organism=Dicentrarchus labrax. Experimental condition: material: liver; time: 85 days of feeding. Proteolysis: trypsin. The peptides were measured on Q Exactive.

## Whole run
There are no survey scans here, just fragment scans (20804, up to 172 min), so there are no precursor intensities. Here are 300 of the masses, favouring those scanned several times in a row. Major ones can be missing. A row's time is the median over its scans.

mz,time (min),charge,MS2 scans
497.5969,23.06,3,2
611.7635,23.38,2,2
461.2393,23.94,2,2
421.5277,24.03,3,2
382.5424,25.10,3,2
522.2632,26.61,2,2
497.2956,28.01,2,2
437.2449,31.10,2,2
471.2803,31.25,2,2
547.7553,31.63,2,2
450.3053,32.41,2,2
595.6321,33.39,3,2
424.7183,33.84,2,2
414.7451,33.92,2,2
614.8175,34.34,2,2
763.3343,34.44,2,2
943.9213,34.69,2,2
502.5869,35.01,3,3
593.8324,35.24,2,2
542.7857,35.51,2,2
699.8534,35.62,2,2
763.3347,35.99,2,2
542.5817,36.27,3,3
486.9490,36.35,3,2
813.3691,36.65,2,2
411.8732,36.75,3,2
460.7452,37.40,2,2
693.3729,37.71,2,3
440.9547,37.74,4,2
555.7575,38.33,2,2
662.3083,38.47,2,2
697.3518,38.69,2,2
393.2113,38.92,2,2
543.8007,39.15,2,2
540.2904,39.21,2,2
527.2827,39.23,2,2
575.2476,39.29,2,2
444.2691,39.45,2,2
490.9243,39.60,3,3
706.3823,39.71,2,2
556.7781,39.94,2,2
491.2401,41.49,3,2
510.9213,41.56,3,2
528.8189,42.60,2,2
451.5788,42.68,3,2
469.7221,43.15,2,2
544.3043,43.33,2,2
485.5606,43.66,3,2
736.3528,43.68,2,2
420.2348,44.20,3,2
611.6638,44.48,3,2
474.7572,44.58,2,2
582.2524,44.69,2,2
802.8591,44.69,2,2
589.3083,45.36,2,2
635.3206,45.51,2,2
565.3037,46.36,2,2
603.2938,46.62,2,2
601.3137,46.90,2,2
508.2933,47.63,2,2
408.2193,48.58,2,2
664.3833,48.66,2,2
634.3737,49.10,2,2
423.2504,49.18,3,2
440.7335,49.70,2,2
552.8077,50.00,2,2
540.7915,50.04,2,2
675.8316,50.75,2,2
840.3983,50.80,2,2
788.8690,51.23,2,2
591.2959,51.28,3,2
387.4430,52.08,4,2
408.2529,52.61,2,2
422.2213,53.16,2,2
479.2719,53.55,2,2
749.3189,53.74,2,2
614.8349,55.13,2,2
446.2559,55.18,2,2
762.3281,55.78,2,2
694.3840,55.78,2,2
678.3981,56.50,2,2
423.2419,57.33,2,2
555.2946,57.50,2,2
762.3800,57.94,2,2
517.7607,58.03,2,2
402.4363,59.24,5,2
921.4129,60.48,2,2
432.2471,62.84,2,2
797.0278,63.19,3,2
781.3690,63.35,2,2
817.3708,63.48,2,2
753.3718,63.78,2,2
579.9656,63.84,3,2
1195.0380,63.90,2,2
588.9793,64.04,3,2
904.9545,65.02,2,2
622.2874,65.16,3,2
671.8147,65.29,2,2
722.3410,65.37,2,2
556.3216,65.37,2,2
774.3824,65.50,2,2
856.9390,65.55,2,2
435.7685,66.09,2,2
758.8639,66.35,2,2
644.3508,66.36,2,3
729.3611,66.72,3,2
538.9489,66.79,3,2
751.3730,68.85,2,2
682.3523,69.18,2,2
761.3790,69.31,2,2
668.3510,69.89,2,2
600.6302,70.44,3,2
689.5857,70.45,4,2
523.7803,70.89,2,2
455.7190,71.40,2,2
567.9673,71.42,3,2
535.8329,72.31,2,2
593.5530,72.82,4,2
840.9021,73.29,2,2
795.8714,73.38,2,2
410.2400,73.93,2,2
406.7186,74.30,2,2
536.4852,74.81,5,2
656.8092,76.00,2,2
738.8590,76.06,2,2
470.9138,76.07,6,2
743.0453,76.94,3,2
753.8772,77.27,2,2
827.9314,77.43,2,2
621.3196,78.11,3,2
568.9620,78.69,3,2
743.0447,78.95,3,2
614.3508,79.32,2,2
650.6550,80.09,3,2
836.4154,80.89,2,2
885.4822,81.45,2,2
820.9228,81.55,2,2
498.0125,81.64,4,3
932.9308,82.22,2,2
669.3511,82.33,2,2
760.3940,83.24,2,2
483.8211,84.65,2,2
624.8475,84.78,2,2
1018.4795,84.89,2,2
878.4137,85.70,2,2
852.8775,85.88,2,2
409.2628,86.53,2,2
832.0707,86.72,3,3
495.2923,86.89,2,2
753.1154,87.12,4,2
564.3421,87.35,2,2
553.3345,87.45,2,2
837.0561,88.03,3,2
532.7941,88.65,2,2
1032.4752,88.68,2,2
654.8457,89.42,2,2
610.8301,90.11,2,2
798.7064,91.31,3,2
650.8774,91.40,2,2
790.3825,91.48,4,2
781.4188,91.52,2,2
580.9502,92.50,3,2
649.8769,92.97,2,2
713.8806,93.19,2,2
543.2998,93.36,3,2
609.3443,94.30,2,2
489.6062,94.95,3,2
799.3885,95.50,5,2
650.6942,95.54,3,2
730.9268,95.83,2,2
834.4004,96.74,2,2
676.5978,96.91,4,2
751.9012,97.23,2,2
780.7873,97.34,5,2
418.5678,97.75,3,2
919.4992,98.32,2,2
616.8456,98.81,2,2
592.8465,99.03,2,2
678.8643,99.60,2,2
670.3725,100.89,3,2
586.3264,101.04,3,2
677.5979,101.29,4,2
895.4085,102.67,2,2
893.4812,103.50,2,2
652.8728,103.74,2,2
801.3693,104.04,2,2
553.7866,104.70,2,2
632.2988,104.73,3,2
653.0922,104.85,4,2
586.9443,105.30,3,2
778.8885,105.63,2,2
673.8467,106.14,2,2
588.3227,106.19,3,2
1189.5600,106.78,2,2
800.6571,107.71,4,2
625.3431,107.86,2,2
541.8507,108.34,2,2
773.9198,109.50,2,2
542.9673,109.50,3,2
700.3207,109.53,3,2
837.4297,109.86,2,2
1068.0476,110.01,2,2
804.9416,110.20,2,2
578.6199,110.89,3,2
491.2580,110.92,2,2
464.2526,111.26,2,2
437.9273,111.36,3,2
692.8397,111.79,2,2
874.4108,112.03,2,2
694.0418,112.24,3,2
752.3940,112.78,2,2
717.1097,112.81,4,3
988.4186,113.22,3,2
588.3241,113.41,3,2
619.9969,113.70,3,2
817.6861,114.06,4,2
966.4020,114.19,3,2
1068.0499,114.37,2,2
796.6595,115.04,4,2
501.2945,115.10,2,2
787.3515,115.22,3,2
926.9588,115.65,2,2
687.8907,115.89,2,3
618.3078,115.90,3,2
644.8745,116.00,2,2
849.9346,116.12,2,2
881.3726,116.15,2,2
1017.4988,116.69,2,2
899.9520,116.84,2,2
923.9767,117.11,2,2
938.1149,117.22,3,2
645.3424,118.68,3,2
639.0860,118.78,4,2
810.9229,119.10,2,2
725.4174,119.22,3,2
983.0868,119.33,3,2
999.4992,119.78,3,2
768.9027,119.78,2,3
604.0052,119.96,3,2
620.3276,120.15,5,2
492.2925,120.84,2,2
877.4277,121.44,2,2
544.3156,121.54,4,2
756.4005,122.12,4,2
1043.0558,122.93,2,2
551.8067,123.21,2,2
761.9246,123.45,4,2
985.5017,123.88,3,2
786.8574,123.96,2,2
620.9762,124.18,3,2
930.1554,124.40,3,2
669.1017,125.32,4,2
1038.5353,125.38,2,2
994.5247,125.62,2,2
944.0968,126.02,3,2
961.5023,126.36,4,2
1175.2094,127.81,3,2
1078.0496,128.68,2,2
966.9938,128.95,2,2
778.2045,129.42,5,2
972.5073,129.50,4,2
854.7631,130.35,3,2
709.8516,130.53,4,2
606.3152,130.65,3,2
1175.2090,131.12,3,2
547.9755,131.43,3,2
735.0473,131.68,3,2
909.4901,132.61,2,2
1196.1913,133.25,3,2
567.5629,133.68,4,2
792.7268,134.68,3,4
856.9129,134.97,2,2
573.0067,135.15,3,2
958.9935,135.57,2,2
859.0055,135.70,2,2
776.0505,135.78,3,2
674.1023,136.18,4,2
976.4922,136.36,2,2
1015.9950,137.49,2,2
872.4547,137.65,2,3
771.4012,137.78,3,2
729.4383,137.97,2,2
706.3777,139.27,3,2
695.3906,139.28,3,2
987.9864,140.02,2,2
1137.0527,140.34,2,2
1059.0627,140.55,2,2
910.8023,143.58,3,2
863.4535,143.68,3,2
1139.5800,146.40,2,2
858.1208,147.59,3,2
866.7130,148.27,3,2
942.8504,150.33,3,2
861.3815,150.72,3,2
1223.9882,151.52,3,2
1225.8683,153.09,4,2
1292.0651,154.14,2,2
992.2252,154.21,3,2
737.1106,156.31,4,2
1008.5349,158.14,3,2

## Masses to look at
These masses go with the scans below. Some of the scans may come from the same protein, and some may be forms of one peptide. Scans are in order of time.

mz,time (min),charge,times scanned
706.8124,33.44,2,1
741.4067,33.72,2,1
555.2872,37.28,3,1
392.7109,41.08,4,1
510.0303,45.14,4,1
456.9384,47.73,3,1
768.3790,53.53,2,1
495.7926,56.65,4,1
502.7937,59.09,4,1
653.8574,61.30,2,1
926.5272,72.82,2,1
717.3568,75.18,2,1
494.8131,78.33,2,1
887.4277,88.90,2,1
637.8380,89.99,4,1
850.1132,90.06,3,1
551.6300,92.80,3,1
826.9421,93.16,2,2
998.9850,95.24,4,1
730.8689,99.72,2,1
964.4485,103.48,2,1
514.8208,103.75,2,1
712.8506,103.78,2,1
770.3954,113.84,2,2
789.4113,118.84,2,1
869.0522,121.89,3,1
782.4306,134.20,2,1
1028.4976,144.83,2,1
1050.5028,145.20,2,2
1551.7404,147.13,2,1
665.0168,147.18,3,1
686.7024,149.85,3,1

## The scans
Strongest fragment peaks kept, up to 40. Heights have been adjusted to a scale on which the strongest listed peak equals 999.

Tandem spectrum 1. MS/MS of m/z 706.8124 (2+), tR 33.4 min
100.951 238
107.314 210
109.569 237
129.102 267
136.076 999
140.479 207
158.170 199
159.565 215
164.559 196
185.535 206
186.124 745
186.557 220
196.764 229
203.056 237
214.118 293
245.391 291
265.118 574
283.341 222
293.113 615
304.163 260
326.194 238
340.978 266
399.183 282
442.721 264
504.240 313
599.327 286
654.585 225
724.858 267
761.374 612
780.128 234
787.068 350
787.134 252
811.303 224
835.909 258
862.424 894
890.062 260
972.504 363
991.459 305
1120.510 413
Leading candidate: YEEETGSLAEER
Certainty: confident
Source protein: Small ribosomal subunit protein mS26 (mrps26, A0A8P4GG45)
Fragment ions:
304.163 → y2
504.240 → y4
761.374 → y7
862.424 → y8
991.459 → y9
1120.510 → y10
293.113 → b2
265.118 → a2
136.076 → immonium Y

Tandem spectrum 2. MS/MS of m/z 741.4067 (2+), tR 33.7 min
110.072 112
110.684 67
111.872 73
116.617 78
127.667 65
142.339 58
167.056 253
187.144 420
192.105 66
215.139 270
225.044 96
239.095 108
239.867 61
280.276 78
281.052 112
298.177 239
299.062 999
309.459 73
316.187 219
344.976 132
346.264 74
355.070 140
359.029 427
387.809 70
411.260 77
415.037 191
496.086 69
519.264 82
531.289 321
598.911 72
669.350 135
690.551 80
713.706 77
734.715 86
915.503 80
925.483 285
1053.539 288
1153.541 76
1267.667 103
Leading candidate: TITIQGTVHPSATR
Certainty: probable
Source protein: Galectin (LOC127362363, A0A8C4DDN3)
Fragment ions:
531.289 → y5
925.483 → y9
1053.539 → y10
1267.667 → y12
215.139 → b2
316.187 → b3
298.177 → b3-H2O
411.260 → b4-H2O
187.144 → a2
110.072 → immonium H

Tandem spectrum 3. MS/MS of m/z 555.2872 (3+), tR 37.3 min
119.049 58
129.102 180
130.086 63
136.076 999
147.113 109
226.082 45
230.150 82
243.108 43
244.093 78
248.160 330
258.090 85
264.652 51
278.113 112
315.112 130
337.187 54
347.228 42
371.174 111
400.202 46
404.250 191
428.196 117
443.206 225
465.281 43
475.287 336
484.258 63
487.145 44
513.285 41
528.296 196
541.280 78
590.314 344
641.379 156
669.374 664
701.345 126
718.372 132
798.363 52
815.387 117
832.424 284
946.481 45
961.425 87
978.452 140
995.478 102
Leading candidate: KGPC[+57.0215]IIYNQDAGVTK
Certainty: confident
Source protein: Ribosomal protein L4 (rpl4, A0A8C4DWV1)
Fragment ions:
147.113 → y1
248.160 → y2
347.228 → y3
404.250 → y4
475.287 → y5
590.314 → y6
718.372 → y7
995.478 → y9
443.206 → b4
669.374 → b6
946.481 → b8
129.102 → y1-H2O
130.086 → y1-NH3
230.150 → y2-H2O
701.345 → y7-NH3
815.387 → y8-NH3
978.452 → y9-NH3
641.379 → a6
832.424 → prec++
243.108 → int(NQ)
244.093 → int(QD)
258.090 → int(PC[+57.0215])
278.113 → int(YN)
315.112 → int(GPC[+57.0215])
371.174 → int(PC[+57.0215]I)
428.196 → int(GPC[+57.0215]I)
484.258 → int(PC[+57.0215]II)
136.076 → immonium Y

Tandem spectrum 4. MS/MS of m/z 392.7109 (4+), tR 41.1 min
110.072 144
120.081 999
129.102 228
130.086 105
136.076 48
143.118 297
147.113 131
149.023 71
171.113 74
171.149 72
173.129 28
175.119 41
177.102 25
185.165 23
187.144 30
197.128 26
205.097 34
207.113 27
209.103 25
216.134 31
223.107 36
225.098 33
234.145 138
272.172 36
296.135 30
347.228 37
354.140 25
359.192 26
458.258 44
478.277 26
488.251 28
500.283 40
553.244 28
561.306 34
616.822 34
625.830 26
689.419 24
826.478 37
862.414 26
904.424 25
Leading candidate: FGLESHAHTIQISK
Certainty: confident
Source protein: ATP-binding cassette sub-family F member 1 (abcf1, A0A8P4KAD4)
Fragment ions:
147.113 → y1
234.145 → y2
347.228 → y3
689.419 → y6
826.478 → y7
561.306 → y10++
625.830 → y11++
205.097 → b2
129.102 → y1-H2O
130.086 → y1-NH3
216.134 → y2-H2O
458.258 → y4-NH3
616.822 → y11-H2O++
177.102 → a2
143.118 → int(GL-CO)
171.113 → int(GL)
209.103 → int(HA)
225.098 → int(SH)
296.135 → int(SHA)
354.140 → int(ESH)
110.072 → immonium H
120.081 → immonium F

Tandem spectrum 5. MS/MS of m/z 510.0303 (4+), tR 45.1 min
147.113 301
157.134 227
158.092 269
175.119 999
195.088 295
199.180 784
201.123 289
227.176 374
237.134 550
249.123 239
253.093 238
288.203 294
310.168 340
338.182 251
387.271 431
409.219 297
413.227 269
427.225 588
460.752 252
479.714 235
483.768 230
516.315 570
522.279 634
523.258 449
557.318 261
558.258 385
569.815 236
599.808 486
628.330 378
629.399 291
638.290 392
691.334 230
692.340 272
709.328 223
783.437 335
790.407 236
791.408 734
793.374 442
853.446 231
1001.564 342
Leading candidate: GALKEEVATHDKEIEVLR
Certainty: confident
Source protein: Cingulin (LOC127366716, A0A8C4F1Y5)
Fragment ions:
175.119 → y1
288.203 → y2
387.271 → y3
516.315 → y4
629.399 → y5
1001.564 → y8
569.815 → y9++
628.330 → b6
427.225 → b12+++
158.092 → y1-NH3
409.219 → int(VATH)

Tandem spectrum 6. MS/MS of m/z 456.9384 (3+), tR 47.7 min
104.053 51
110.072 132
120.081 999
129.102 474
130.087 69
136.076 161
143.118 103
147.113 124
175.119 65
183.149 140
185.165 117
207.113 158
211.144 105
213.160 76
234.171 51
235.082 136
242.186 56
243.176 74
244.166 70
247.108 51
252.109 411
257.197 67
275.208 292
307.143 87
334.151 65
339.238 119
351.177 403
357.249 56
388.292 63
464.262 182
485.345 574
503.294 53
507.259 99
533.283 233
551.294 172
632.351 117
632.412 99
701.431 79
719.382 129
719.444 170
Leading candidate: NHVLSVSFPIKK
Certainty: confident
Source protein: a variant or close relative of glutamate dehydrogenase [NAD(P)(+)] (glud1b, A0A8C4IDJ8)
Fragment ions:
147.113 → y1
275.208 → y2
388.292 → y3
485.345 → y4
243.176 → y4++
632.412 → y5
719.444 → y6
252.109 → b2
351.177 → b3
464.262 → b4
551.294 → b5
129.102 → y1-H2O
130.087 → y1-NH3
257.197 → y2-H2O
701.431 → y6-H2O
235.082 → b2-NH3
334.151 → b3-NH3
533.283 → b5-H2O
632.351 → b6-H2O
719.382 → b7-H2O
183.149 → int(PI-CO)
185.165 → int(VL-CO)
211.144 → int(PI)
213.160 → int(VL)
242.186 → int(IK)
339.238 → int(PIK)
110.072 → immonium H
120.081 → immonium F

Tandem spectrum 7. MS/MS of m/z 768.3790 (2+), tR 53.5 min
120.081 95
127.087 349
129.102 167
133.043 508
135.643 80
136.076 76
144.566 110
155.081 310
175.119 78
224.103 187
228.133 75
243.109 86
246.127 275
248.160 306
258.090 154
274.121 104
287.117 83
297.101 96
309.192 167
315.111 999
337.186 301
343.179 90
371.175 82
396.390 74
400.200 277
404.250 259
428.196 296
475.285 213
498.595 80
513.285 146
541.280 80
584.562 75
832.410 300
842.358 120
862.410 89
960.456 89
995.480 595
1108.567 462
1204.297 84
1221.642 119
Compared with scan 3, this peptide measures about 128.10 Da lighter. The peaks in common include scan 3's y2, y4, y5 and y9. Moved by the same mass: that scan's b4 to 315.111 (b3 here), b6 to 541.280 (b5 here).
Leading candidate: GPC[+57.0215]IIYNQDAGVTK
Certainty: confident
Source protein: Ribosomal protein L4 (rpl4, A0A8C4DWV1)
Fragment ions:
248.160 → y2
404.250 → y4
475.285 → y5
832.410 → y8
995.480 → y9
1108.567 → y10
1221.642 → y11
155.081 → b2
315.111 → b3
428.196 → b4
541.280 → b5
129.102 → y1-H2O
297.101 → b3-H2O
127.087 → a2
287.117 → a3
400.200 → a4
513.285 → a5
228.133 → int(AGV)
243.109 → int(NQ)
246.127 → int(C[+57.0215]I-CO)
258.090 → int(PC[+57.0215])
274.121 → int(C[+57.0215]I)
371.175 → int(PC[+57.0215]I)
133.043 → immonium C(cam)
136.076 → immonium Y

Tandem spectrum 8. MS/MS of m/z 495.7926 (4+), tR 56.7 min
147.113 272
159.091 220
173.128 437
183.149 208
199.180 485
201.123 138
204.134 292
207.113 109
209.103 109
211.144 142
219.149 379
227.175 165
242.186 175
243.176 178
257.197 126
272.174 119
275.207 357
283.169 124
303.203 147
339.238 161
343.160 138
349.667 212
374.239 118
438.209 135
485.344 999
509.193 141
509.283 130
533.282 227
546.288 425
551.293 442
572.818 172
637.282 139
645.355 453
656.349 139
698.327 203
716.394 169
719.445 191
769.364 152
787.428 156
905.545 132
Against scan 6, this peptide measures about 611.35 Da heavier. The peaks in common include that scan's y1, y2, y4, y4++ and y6.
Leading candidate: IIKPC[+57.0215]NHVLSVSFPIKK
Certainty: probable
Source protein: a variant or close relative of glutamate dehydrogenase [NAD(P)(+)] (glud1b, A0A8C4IDJ8)
Fragment ions:
147.113 → y1
275.207 → y2
485.344 → y4
243.176 → y4++
719.445 → y6
905.545 → y8
227.175 → b2
257.197 → y2-H2O
572.818 → b10-H2O++
199.180 → a2
339.238 → int(IKP)
509.193 → int(PC[+57.0215]NH)
Likely interfering peptide: AHGATIM[+15.9949]AAVGDAVGK (3+, m/z 495.59): y2 204.134, b2 209.103, y3 303.203, y4 374.239, b5 438.209, y6 546.288, b6 551.293, y7 645.355, b7 698.327, y8 716.394, b8 769.364, y9 787.428

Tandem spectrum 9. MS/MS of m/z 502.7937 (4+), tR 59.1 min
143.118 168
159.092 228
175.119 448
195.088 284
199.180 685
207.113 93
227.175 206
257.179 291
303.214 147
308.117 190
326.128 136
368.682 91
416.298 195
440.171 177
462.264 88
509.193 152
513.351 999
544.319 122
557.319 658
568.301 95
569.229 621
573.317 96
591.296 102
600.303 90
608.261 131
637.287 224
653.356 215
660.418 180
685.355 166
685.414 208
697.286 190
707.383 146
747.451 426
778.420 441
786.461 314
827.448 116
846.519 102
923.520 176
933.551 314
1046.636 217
Leading candidate: IIKPC[+57.0215]NHVLSVSFPIKR
Certainty: confident
Source protein: glutamate dehydrogenase [NAD(P)(+)] (glud1b, A0A8C4IDJ8)
Fragment ions:
175.119 → y1
303.214 → y2
416.298 → y3
513.351 → y4
257.179 → y4++
660.418 → y5
747.451 → y6
846.519 → y7
933.551 → y8
1046.636 → y9
827.448 → y14++
227.175 → b2
199.180 → a2
509.193 → int(PC[+57.0215]NH)
608.261 → int(PC[+57.0215]NHV)
Likely interfering peptide: HGMWGAGLEM[+15.9949]HTKPWVR (4+, m/z 503.00): b2 195.088, b3 326.128, y4 557.319, b5 569.229, y5 685.414, b7 697.286, y6 786.461, y7 923.520

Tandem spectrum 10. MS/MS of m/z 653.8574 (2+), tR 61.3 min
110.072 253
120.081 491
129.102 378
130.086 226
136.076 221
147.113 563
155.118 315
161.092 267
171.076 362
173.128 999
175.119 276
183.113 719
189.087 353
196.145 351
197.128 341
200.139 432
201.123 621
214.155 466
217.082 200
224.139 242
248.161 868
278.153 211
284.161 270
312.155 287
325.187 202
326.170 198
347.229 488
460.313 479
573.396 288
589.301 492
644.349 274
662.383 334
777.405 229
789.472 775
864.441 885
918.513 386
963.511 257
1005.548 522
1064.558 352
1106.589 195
Leading candidate: LSTSESELLVTK
Certainty: confident
Source protein: C1q domain-containing protein (LOC127364030, A0A8C4HK67)
Fragment ions:
147.113 → y1
248.161 → y2
347.229 → y3
460.313 → y4
573.396 → y5
789.472 → y7
918.513 → y8
1005.548 → y9
1106.589 → y10
201.123 → b2
129.102 → y1-H2O
130.086 → y1-NH3
183.113 → b2-H2O
284.161 → b3-H2O
173.128 → a2
161.092 → int(ST-CO)
171.076 → int(ST-H2O)
189.087 → int(ST)
217.082 → int(SE)

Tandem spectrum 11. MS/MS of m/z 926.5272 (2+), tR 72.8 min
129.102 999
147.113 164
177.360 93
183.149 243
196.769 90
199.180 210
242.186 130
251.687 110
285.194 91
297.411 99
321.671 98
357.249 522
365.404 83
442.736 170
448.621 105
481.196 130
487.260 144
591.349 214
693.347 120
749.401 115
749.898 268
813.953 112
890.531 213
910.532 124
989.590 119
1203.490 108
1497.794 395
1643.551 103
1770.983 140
Compared with scan 8, the neutral mass is about 128.10 Da lighter. Recurring here: that scan's y1. Moved by the same mass: scan 8's y4 to 357.249 (y3 here), y6 to 591.349 (y5 here).
Leading candidate: IIKPC[+57.0215]NHVLSVSFPIK
Certainty: probable
Source protein: glutamate dehydrogenase [NAD(P)(+)] (glud1b, A0A8C4IDJ8)
Fragment ions:
147.113 → y1
357.249 → y3
591.349 → y5
890.531 → y8
989.590 → y9
1497.794 → y13
749.401 → y13++
129.102 → y1-H2O
242.186 → y2-H2O
199.180 → a2

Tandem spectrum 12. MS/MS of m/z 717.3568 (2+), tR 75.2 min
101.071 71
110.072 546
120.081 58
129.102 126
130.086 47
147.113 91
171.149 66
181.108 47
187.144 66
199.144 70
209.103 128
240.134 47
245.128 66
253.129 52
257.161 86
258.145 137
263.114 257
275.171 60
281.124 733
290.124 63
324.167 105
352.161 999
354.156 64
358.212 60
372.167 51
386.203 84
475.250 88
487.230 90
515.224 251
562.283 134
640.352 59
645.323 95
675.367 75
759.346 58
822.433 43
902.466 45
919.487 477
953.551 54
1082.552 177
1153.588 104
Leading candidate: [+42.0106]-THAYPFLSAEQK
Certainty: confident
Source protein: Fructose-bisphosphate aldolase (LOC127355783, A0A8C4F7V1)
Fragment ions:
147.113 → y1
275.171 → y2
475.250 → y4
562.283 → y5
675.367 → y6
822.433 → y7
919.487 → y8
1082.552 → y9
1153.588 → y10
281.124 → b2
352.161 → b3
515.224 → b4
759.346 → b6
129.102 → y1-H2O
130.086 → y1-NH3
257.161 → y2-H2O
258.145 → y2-NH3
386.203 → y3-H2O
902.466 → y8-NH3
263.114 → b2-H2O
253.129 → a2
324.167 → a3
487.230 → a4
181.108 → int(HA-CO)
209.103 → int(HA)
245.128 → int(PF)
358.212 → int(PFL)
372.167 → int(HAY)
645.323 → int(PFLSAE)
101.071 → immonium Q
110.072 → immonium H
120.081 → immonium F

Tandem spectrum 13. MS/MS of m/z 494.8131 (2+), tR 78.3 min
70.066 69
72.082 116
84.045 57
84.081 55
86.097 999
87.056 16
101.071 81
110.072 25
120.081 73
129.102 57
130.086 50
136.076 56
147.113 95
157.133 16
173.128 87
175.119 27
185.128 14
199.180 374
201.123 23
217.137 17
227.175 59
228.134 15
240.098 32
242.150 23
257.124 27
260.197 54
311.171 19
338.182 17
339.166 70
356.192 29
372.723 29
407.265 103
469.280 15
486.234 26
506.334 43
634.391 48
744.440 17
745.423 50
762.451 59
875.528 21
Leading candidate: LLQQVFLK
Certainty: confident
Source protein: Protein BCCIP homolog (A0A8P4GI15)
Fragment ions:
147.113 → y1
260.197 → y2
407.265 → y3
506.334 → y4
634.391 → y5
762.451 → y6
875.528 → y7
227.175 → b2
129.102 → y1-H2O
130.086 → y1-NH3
745.423 → y6-NH3
199.180 → a2
228.134 → int(QV)
242.150 → int(LQ)
257.124 → int(QQ)
356.192 → int(QQV)
469.280 → int(LQQV)
72.082 → immonium V
84.045 → immonium Q-NH3
84.081 → immonium K-NH3
86.097 → immonium L/I
101.071 → immonium Q
120.081 → immonium F

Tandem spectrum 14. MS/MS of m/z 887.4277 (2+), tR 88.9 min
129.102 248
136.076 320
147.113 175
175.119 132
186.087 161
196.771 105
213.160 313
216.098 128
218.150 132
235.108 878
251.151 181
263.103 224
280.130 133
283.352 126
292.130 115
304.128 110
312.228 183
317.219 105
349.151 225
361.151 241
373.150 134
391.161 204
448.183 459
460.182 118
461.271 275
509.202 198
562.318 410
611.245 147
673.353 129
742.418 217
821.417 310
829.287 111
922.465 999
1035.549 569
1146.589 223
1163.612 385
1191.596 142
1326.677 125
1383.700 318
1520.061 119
Leading candidate: DFQGYQITMQTGSVAK
Certainty: confident
Source protein: ornithine carbamoyltransferase (A0A8P4GFH9)
Fragment ions:
147.113 → y1
218.150 → y2
317.219 → y3
461.271 → y5
562.318 → y6
821.417 → y8
922.465 → y9
1035.549 → y10
1163.612 → y11
1326.677 → y12
1383.700 → y13
263.103 → b2
391.161 → b3
448.183 → b4
611.245 → b5
129.102 → y1-H2O
673.353 → y7-NH3
1146.589 → y11-NH3
373.150 → b3-H2O
235.108 → a2
186.087 → int(QG)
292.130 → int(YQ)
349.151 → int(QGY)
361.151 → int(TMQ)
136.076 → immonium Y

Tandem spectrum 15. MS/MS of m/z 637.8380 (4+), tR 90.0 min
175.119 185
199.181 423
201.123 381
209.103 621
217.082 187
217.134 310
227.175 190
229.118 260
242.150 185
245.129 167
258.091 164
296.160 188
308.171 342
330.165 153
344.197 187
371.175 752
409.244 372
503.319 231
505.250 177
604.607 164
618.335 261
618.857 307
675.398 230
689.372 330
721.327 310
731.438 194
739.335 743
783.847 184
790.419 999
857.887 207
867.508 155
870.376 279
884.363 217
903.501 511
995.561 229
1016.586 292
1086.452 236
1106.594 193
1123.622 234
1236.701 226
Leading candidate: AHVNTSEMTDIIIQQNHIGSVIK
Certainty: confident
Source protein: Protein BCCIP homolog (A0A8P4GI15)
Fragment ions:
503.319 → y5
867.508 → y8
995.561 → y9
1123.622 → y10
1236.701 → y11
618.857 → y11++
675.398 → y12++
209.103 → b2
308.171 → b3
739.335 → b7
870.376 → b8
1086.452 → b10
1106.594 → y10-NH3
505.250 → b5-H2O
721.327 → b7-H2O
330.165 → int(TDI)
Likely interfering peptide: C[+57.0215]PIITAAVWSR (2+, m/z 637.34): y1 175.119, b2 258.091, b3 371.175, y5 618.335, y6 689.372, y7 790.419, y8 903.501, y9 1016.586

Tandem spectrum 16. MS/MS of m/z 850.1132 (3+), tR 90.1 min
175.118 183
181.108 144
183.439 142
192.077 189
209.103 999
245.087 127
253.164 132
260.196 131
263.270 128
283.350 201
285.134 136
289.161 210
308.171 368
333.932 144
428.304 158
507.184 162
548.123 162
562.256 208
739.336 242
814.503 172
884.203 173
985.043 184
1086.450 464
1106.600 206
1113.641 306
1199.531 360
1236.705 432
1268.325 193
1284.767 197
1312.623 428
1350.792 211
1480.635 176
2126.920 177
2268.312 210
The same neutral mass as scan 15, in a different charge state and at about the same time. Recurring here: scan 15's b2, b3, b7, b10 and y11.
Leading candidate: AHVNTSEMTDIIIQQNHIGSVIK
Certainty: probable
Source protein: Protein BCCIP homolog (A0A8P4GI15)
Fragment ions:
260.196 → y2
1236.705 → y11
209.103 → b2
308.171 → b3
739.336 → b7
1086.450 → b10
1199.531 → b11
1312.623 → b12
1106.600 → y10-NH3
181.108 → a2

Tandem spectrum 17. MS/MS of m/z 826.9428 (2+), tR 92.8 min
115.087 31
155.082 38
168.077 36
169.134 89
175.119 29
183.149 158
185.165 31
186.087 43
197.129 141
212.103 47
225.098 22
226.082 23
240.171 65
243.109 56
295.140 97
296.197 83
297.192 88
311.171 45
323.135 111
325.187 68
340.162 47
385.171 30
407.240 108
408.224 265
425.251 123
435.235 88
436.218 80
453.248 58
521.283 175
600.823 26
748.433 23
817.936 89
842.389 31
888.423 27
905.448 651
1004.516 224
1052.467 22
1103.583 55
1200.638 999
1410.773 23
Leading candidate: QGGPIPVVPTADFQAR
Certainty: confident
Source protein: glutamate dehydrogenase [NAD(P)(+)] (glud1b, A0A8C4IDJ8)
Fragment ions:
175.119 → y1
521.283 → y4
905.448 → y8
1004.516 → y9
1103.583 → y10
1200.638 → y11
600.823 → y11++
1410.773 → y13
186.087 → b2
243.109 → b3
340.162 → b4
453.248 → b5
748.433 → b8
888.423 → y8-NH3
168.077 → b2-H2O
225.098 → b3-H2O
226.082 → b3-NH3
323.135 → b4-NH3
435.235 → b5-H2O
436.218 → b5-NH3
425.251 → a5
817.936 → prec-H2O++
155.082 → int(GP)
169.134 → int(PV-CO)
197.129 → int(PV)
212.103 → int(GGP)
296.197 → int(PVV)
325.187 → int(GGPI)
385.171 → int(PTAD)

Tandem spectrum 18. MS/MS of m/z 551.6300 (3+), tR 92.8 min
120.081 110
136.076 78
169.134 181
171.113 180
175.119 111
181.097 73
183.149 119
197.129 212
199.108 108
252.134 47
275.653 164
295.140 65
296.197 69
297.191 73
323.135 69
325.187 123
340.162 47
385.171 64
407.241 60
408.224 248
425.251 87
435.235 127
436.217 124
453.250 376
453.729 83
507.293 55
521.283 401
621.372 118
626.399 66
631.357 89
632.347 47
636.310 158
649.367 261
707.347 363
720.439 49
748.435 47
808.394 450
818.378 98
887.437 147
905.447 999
The same neutral mass as scan 17, at another charge and at about the same time. Shared peaks include scan 17's b4, b5, b8, y1, y4 and y8.
Leading candidate: QGGPIPVVPTADFQAR
Certainty: confident
Source protein: glutamate dehydrogenase [NAD(P)(+)] (glud1b, A0A8C4IDJ8)
Fragment ions:
175.119 → y1
521.283 → y4
636.310 → y5
707.347 → y6
808.394 → y7
905.447 → y8
340.162 → b4
453.250 → b5
649.367 → b7
748.435 → b8
887.437 → y8-H2O
323.135 → b4-NH3
435.235 → b5-H2O
436.217 → b5-NH3
631.357 → b7-H2O
425.251 → a5
621.372 → a7
720.439 → a8
169.134 → int(PV-CO)
171.113 → int(PT-CO)
181.097 → int(PT-H2O)
197.129 → int(PV)
199.108 → int(PT)
296.197 → int(PVV)
325.187 → int(GGPI)
385.171 → int(PTAD)
120.081 → immonium F

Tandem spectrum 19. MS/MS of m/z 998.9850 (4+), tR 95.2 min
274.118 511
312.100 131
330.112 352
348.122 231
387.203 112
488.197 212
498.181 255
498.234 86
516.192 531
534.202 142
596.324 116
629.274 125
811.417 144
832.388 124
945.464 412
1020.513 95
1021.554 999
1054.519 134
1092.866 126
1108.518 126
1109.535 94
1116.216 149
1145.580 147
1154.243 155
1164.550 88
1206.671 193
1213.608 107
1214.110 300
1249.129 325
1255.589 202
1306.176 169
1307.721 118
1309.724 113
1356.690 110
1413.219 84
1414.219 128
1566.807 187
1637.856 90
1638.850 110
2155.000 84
Leading candidate: EMSWIADTYANTIAHTDINAHAC[+57.0215]VTGKPISQGGIHGR
Certainty: probable
Source protein: glutamate dehydrogenase [NAD(P)(+)] (glud1b, A0A8C4IDJ8)
Fragment ions:
596.324 → y6
811.417 → y8
1021.554 → y10
1206.671 → y12
1307.721 → y13
1566.807 → y15
1637.856 → y16
1213.608 → y23++
1249.129 → y24++
1413.219 → y27++
1020.513 → y29+++
1116.216 → y32+++
348.122 → b3
534.202 → b4
330.112 → b3-H2O
516.192 → b4-H2O
629.274 → b5-H2O
274.118 → int(SW)
387.203 → int(SWI)
1214.110 → y23++ iso1
1638.850 → y16 iso1

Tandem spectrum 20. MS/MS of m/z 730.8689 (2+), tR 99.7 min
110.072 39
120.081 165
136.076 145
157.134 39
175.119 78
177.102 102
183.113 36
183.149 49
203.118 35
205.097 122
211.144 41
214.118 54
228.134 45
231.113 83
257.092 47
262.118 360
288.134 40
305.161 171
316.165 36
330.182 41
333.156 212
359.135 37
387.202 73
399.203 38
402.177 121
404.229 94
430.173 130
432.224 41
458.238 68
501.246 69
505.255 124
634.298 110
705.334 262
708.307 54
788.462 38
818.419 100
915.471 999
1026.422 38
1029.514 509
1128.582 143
Leading candidate: GFGAVNPLAEMQAR
Certainty: confident
Source protein: Flavin-containing monooxygenase (LOC127350579, A0A8C4DPE2)
Fragment ions:
175.119 → y1
505.255 → y4
634.298 → y5
705.334 → y6
818.419 → y7
915.471 → y8
458.238 → y8++
1029.514 → y9
1128.582 → y10
205.097 → b2
262.118 → b3
333.156 → b4
432.224 → b5
177.102 → a2
305.161 → a4
404.229 → a5
183.149 → int(PL-CO)
211.144 → int(PL)
214.118 → int(VN)
228.134 → int(GAV)
120.081 → immonium F

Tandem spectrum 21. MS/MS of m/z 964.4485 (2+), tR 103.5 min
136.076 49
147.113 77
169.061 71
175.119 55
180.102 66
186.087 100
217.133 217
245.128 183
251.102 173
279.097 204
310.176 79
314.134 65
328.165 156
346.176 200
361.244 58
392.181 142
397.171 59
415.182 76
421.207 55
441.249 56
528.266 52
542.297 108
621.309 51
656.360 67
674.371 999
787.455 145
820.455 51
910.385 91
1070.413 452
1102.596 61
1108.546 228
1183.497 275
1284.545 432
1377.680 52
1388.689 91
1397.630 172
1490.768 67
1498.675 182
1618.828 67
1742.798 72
Leading candidate: GQPFTLTIC[+57.0215]C[+57.0215]ENNAFR
Certainty: probable
Source protein: Galectin (LOC127362363, A0A8C4DDN3)
Fragment ions:
175.119 → y1
621.309 → y5
910.385 → y7
1070.413 → y8
1183.497 → y9
1284.545 → y10
1397.630 → y11
1498.675 → y12
1742.798 → y14
186.087 → b2
169.061 → b2-NH3
328.165 → int(PFT-H2O)
346.176 → int(PFT)

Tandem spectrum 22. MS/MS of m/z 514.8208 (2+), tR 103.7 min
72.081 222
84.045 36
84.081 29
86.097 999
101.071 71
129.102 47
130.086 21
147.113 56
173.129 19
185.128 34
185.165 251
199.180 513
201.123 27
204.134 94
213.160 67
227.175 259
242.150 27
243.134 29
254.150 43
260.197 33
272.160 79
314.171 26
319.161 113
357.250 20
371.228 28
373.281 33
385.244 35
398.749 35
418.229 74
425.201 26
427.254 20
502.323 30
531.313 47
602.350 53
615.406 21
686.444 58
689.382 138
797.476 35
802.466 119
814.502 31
Leading candidate: LLLSALVDGK
Certainty: confident
Source protein: Non-selective voltage-gated ion channel VDAC2 (A0A8P4KNI7)
Fragment ions:
147.113 → y1
204.134 → y2
319.161 → y3
418.229 → y4
531.313 → y5
602.350 → y6
689.382 → y7
802.466 → y8
227.175 → b2
129.102 → y1-H2O
130.086 → y1-NH3
199.180 → a2
173.129 → int(LS-CO)
185.128 → int(AL)
201.123 → int(LS)
254.150 → int(LSA-H2O)
272.160 → int(LSA)
371.228 → int(SALV)
385.244 → int(LLSA)
72.081 → immonium V
84.081 → immonium K-NH3
86.097 → immonium L/I
Likely interfering peptide: VLQALELLK (2+, m/z 513.83): b2 213.160, y2 260.197, y3 373.281, y4 502.323, y5 615.406, y6 686.444, y7 814.502

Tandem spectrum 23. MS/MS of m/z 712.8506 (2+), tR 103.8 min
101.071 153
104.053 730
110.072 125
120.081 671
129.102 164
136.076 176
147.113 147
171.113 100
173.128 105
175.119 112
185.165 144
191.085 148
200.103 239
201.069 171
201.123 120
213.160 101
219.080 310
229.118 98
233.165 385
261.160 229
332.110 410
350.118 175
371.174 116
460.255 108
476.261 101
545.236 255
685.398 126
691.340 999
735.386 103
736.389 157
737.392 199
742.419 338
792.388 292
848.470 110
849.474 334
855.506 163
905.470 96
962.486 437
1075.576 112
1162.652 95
Leading candidate: MSMLGLTPGFQDK
Certainty: confident
Source protein: glutamate dehydrogenase [NAD(P)(+)] (glud1b, A0A8C4IDJ8)
Fragment ions:
147.113 → y1
691.340 → y6
792.388 → y7
905.470 → y8
962.486 → y9
1075.576 → y10
219.080 → b2
350.118 → b3
129.102 → y1-H2O
201.069 → b2-H2O
332.110 → b3-H2O
191.085 → a2
171.113 → int(LG)
545.236 → int(PGFQD)
101.071 → immonium Q
104.053 → immonium M
120.081 → immonium F

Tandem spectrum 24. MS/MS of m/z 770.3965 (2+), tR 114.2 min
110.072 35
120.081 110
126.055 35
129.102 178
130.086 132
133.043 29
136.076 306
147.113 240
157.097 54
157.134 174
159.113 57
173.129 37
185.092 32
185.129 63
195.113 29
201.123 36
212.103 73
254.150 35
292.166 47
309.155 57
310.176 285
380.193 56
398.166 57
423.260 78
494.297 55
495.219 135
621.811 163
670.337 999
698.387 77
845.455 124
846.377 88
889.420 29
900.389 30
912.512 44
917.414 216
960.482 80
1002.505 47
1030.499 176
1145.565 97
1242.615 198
Leading candidate: LSPPNADFGFALYK
Certainty: confident
Source protein: Serpin domain-containing protein (LOC127368456, A0A8C4H2Q1)
Fragment ions:
147.113 → y1
310.176 → y2
423.260 → y3
494.297 → y4
698.387 → y6
845.455 → y7
960.482 → y8
1145.565 → y10
1242.615 → y11
621.811 → y11++
670.337 → y12++
201.123 → b2
129.102 → y1-H2O
130.086 → y1-NH3
292.166 → y2-H2O
173.129 → a2
157.097 → int(SP-CO)
157.134 → int(AL-CO)
185.092 → int(SP)
185.129 → int(AL)
195.113 → int(PP)
212.103 → int(PN)
309.155 → int(PPN)
380.193 → int(PPNA)
398.166 → int(PNAD)
495.219 → int(PPNAD)
120.081 → immonium F
136.076 → immonium Y

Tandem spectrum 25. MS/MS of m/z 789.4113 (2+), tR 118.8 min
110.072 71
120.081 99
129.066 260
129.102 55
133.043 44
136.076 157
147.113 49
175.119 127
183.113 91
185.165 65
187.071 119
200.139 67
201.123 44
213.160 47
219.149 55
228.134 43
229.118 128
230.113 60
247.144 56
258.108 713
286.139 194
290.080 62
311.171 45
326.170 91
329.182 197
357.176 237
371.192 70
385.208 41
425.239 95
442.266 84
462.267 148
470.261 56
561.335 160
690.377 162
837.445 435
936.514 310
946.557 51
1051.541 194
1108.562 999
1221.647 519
Leading candidate: AGEVLGDVFEVSSIR
Certainty: confident
Source protein: Zgc:152830 (zgc:152830, A0A8C4IL49)
Fragment ions:
175.119 → y1
462.267 → y4
561.335 → y5
690.377 → y6
837.445 → y7
936.514 → y8
1051.541 → y9
1108.562 → y10
1221.647 → y11
129.066 → b2
258.108 → b3
357.176 → b4
470.261 → b5
230.113 → a3
329.182 → a4
442.266 → a5
183.113 → int(SI-H2O)
185.165 → int(VL-CO)
187.071 → int(GE)
201.123 → int(SI)
213.160 → int(VL)
219.149 → int(VF-CO)
229.118 → int(EV)
247.144 → int(VF)
286.139 → int(GEV)
385.208 → int(VLGD)
120.081 → immonium F

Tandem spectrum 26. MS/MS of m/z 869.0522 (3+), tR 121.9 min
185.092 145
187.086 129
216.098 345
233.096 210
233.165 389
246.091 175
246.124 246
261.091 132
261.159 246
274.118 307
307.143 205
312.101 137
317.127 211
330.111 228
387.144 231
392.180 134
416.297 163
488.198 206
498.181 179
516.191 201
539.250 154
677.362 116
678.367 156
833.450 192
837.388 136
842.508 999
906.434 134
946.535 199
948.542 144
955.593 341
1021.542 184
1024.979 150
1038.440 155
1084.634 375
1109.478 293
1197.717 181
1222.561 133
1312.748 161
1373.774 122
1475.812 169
Leading candidate: EMSWIADTYANTIAHTDINAHAC[+57.0215]
Certainty: possible
Source protein: glutamate dehydrogenase [NAD(P)(+)] (glud1b, A0A8C4IDJ8), if the peptide is right
Fragment ions:
387.144 → y3
1038.440 → y9
1109.478 → y10
1222.561 → y11
261.091 → b2
330.111 → b3-H2O
516.191 → b4-H2O
233.096 → a2

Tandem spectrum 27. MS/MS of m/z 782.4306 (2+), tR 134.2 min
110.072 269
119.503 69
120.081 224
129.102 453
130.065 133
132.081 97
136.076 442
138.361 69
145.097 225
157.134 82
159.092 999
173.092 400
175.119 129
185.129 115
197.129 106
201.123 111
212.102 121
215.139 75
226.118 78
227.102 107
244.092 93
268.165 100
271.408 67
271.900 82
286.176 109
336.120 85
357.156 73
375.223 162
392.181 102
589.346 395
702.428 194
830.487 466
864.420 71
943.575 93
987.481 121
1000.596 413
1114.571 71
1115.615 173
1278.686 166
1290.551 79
Leading candidate: TALYDGIQLPAVFR
Certainty: confident
Source protein: RalA binding protein 1 (ralbp1, A0A8C4IVK5)
Fragment ions:
175.119 → y1
589.346 → y5
702.428 → y6
830.487 → y7
943.575 → y8
1000.596 → y9
1115.615 → y10
1278.686 → y11
173.092 → b2
286.176 → b3
268.165 → b3-H2O
145.097 → a2
157.134 → int(AL-CO)
185.129 → int(AL)
336.120 → int(YDG)
392.181 → int(LYD)
120.081 → immonium F
136.076 → immonium Y

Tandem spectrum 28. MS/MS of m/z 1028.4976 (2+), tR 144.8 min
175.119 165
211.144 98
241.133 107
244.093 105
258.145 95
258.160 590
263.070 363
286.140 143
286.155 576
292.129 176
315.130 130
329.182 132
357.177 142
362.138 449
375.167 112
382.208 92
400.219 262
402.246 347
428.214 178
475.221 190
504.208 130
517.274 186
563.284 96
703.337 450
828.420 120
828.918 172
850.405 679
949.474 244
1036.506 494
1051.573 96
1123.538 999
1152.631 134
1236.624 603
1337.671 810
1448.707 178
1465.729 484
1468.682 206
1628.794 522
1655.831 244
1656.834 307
Leading candidate: AAN[+0.9840]GIYQTLSSVFGEDNIR
Certainty: probable
Source protein: BRI3-binding protein (bri3bp, A0A8C4GU39)
Fragment ions:
175.119 → y1
402.246 → y3
517.274 → y4
703.337 → y6
850.405 → y7
949.474 → y8
1036.506 → y9
1123.538 → y10
1236.624 → y11
1337.671 → y12
1465.729 → y13
1628.794 → y14
315.130 → b4
428.214 → b5
1448.707 → y13-NH3
400.219 → a5
244.093 → int(AN[+0.9840]G)
286.140 → int(N[+0.9840]GI)
292.129 → int(YQ)
357.177 → int(AN[+0.9840]GI)

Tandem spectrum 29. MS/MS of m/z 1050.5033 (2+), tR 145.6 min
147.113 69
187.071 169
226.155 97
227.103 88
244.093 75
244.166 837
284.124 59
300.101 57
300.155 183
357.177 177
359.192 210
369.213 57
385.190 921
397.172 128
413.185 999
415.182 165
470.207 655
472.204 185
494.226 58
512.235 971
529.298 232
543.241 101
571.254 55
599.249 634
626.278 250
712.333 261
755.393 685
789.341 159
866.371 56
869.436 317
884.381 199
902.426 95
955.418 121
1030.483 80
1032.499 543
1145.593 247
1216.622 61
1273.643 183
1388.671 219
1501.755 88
Leading candidate: C[+39.9949]VGIGEIDGAIYNPEGIDPK
Certainty: likely
Source protein: glutamate dehydrogenase [NAD(P)(+)] (glud1b, A0A8C4IDJ8), if the peptide is right
Fragment ions:
147.113 → y1
244.166 → y2
359.192 → y3
529.298 → y5
755.393 → y7
869.436 → y8
1032.499 → y9
1145.593 → y10
1216.622 → y11
1273.643 → y12
1388.671 → y13
1501.755 → y14
300.101 → b3
413.185 → b4
470.207 → b5
599.249 → b6
712.333 → b7
884.381 → b9
955.418 → b10
226.155 → y2-H2O
866.371 → b9-H2O
385.190 → a4
571.254 → a6
187.071 → int(GE)
227.103 → int(PE)
244.093 → int(DGA)
284.124 → int(PEG)
300.155 → int(IGE)
357.177 → int(GIGE)
415.182 → int(GEID)
512.235 → int(PEGID)

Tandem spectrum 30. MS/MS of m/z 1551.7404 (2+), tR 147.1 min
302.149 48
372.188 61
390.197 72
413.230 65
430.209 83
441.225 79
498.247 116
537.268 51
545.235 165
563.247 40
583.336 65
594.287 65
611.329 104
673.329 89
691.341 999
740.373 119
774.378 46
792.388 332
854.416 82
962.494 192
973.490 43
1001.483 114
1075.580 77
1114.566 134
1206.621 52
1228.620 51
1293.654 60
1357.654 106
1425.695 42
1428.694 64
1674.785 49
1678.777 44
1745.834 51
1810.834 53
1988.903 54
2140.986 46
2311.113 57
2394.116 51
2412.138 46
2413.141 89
Against scan 23, the neutral mass is about 1677.78 Da heavier. Recurring here: that scan's y6, y7, y9 and y10.
Leading candidate: GVFHGIENFINEASYMSMLGLTPGFQDK
Certainty: confident
Source protein: glutamate dehydrogenase [NAD(P)(+)] (glud1b, A0A8C4IDJ8)
Fragment ions:
390.197 → y3
537.268 → y4
594.287 → y5
691.341 → y6
792.388 → y7
962.494 → y9
1075.580 → y10
1206.621 → y11
1293.654 → y12
1674.785 → y15
1745.834 → y16
1988.903 → y18
441.225 → b4
498.247 → b5
611.329 → b6
740.373 → b7
854.416 → b8
1001.483 → b9
1114.566 → b10
1228.620 → b11
1357.654 → b12
1428.694 → b13
1678.777 → b15
2140.986 → b19
2311.113 → b21
2412.138 → b22
372.188 → y3-H2O
673.329 → y6-H2O
774.378 → y7-H2O
2394.116 → b22-H2O
413.230 → a4
583.336 → a6
973.490 → a9
302.149 → int(PGF)
430.209 → int(PGFQ)
545.235 → int(PGFQD)
2413.141 → b22 iso1

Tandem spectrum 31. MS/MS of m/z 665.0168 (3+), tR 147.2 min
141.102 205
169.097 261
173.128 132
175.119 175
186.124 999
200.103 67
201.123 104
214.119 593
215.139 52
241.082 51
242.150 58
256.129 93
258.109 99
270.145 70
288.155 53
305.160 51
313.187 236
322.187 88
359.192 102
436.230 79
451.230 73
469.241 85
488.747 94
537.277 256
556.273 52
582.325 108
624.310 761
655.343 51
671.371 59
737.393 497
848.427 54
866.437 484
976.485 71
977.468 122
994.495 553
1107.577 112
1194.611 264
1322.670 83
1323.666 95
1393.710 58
Leading candidate: NVVSSLAQSLQELSTNFR
Certainty: confident
Source protein: Syntaxin-16 (stx16, A0A8P4GBN7)
Fragment ions:
175.119 → y1
322.187 → y2
436.230 → y3
537.277 → y4
624.310 → y5
737.393 → y6
866.437 → y7
994.495 → y8
1107.577 → y9
1194.611 → y10
1322.670 → y11
1393.710 → y12
214.119 → b2
313.187 → b3
671.371 → b7
305.160 → y2-NH3
848.427 → y7-H2O
976.485 → y8-H2O
977.468 → y8-NH3
488.747 → y8-H2O++
469.241 → b5-H2O
582.325 → b6-H2O
186.124 → a2
173.128 → int(SL-CO)
200.103 → int(AQ)
201.123 → int(SL)
242.150 → int(LQ)
258.109 → int(QE)
270.145 → int(SSL-H2O)
288.155 → int(SSL)
359.192 → int(SSLA)
1323.666 → y11 iso1

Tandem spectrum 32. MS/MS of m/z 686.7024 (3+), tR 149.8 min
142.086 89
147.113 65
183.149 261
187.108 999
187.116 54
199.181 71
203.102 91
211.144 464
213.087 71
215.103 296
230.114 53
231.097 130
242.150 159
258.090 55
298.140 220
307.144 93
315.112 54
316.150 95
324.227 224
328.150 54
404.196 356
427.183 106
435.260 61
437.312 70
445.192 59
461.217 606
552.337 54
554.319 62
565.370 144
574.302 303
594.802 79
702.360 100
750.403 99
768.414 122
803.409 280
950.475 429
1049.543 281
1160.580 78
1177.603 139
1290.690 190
Leading candidate: DVTEPLILQVFTQIGPC[+57.0215]K
Certainty: confident
Source protein: Cytotoxic granule associated RNA binding protein TIA1 (A0A8C4E7I9)
Fragment ions:
147.113 → y1
307.144 → y2
404.196 → y3
461.217 → y4
574.302 → y5
702.360 → y6
803.409 → y7
950.475 → y8
1049.543 → y9
1177.603 → y10
1290.690 → y11
215.103 → b2
316.150 → b3
445.192 → b4
768.414 → b7
1160.580 → y10-NH3
298.140 → b3-H2O
427.183 → b4-H2O
750.403 → b7-H2O
187.108 → a2
183.149 → int(PL-CO)
203.102 → int(TE-CO)
211.144 → int(PL)
213.087 → int(TE-H2O)
230.114 → int(TQ)
231.097 → int(TE)
242.150 → int(LQ)
258.090 → int(PC[+57.0215])
315.112 → int(GPC[+57.0215])
324.227 → int(PLI)
328.150 → int(TEP)
437.312 → int(PLIL)
565.370 → int(PLILQ)

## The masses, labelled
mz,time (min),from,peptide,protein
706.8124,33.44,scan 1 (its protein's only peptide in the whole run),YEEETGSLAEER,mrps26 (rests on one peptide)
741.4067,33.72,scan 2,TITIQGTVHPSATR,Galectin (A0A8C4DDN3)
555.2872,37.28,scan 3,KGPC[+57.0215]IIYNQDAGVTK,rpl4
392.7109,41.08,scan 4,FGLESHAHTIQISK,abcf1
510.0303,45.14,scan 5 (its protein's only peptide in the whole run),GALKEEVATHDKEIEVLR,Cingulin (A0A8C4F1Y5) (rests on one peptide)
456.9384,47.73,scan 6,NHVLSVSFPIKK,a variant or close relative of glud1b
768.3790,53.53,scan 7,GPC[+57.0215]IIYNQDAGVTK,rpl4
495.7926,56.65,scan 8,IIKPC[+57.0215]NHVLSVSFPIKK,a variant or close relative of glud1b
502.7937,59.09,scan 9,IIKPC[+57.0215]NHVLSVSFPIKR,glud1b
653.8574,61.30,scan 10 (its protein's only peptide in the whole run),LSTSESELLVTK,C1q domain-containing protein (A0A8C4HK67) (rests on one peptide)
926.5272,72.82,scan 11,IIKPC[+57.0215]NHVLSVSFPIK,glud1b
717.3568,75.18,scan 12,[+42.0106]-THAYPFLSAEQK,Fructose-bisphosphate aldolase (A0A8C4F7V1)
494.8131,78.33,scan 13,LLQQVFLK,Protein BCCIP homolog (A0A8P4GI15)
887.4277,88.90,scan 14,DFQGYQITMQTGSVAK,ornithine carbamoyltransferase (A0A8P4GFH9)
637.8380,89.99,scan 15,AHVNTSEMTDIIIQQNHIGSVIK,Protein BCCIP homolog (A0A8P4GI15)
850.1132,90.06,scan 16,AHVNTSEMTDIIIQQNHIGSVIK,Protein BCCIP homolog (A0A8P4GI15)
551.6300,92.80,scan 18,QGGPIPVVPTADFQAR,glud1b
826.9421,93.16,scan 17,QGGPIPVVPTADFQAR,glud1b
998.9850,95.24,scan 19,EMSWIADTYANTIAHTDINAHAC[+57.0215]VTGKPISQGGIHGR,glud1b
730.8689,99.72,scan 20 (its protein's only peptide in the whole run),GFGAVNPLAEMQAR,Flavin-containing monooxygenase (A0A8C4DPE2) (rests on one peptide)
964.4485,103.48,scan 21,GQPFTLTIC[+57.0215]C[+57.0215]ENNAFR,Galectin (A0A8C4DDN3)
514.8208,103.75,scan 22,LLLSALVDGK,Non-selective voltage-gated ion channel VDAC2 (A0A8P4KNI7)
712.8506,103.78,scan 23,MSMLGLTPGFQDK,glud1b
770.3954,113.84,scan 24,LSPPNADFGFALYK,Serpin domain-containing protein (A0A8C4H2Q1)
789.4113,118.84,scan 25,AGEVLGDVFEVSSIR,Zgc:152830 (A0A8C4IL49)
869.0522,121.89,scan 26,EMSWIADTYANTIAHTDINAHAC[+57.0215] (uncertain),"glud1b, if the peptide is right"
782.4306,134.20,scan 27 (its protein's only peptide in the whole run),TALYDGIQLPAVFR,ralbp1 (rests on one peptide)
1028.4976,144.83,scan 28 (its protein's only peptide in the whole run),AAN[+0.9840]GIYQTLSSVFGEDNIR,bri3bp (rests on one peptide)
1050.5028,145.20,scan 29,C[+39.9949]VGIGEIDGAIYNPEGIDPK (uncertain),"glud1b, if the peptide is right"
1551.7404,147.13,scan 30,GVFHGIENFINEASYMSMLGLTPGFQDK,glud1b
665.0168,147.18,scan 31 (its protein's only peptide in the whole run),NVVSSLAQSLQELSTNFR,stx16 (rests on one peptide)
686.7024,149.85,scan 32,DVTEPLILQVFTQIGPC[+57.0215]K,Cytotoxic granule associated RNA binding protein TIA1 (A0A8C4E7I9)

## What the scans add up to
- Scans 2 and 21: 2 peptides of Galectin (LOC127362363, A0A8C4DDN3). These scans cover residues 228-241 and 289-304 of its 341 residues.
- Scans 3 and 7: 2 peptides of Ribosomal protein L4 (rpl4, A0A8C4DWV1). These scans cover residues 195-209 of its 389 residues.
- Scans 6, 8, 9, 11, 17, 18, 19, 23 and 30: 8 peptides of glutamate dehydrogenase [NAD(P)(+)] (glud1b, A0A8C4IDJ8) or of its close relatives. Scans 26 and 29 may belong here too.
- Scans 13, 15 and 16: 2 peptides of Protein BCCIP homolog (A0A8P4GI15). These scans cover residues 73-103 of its 311 residues.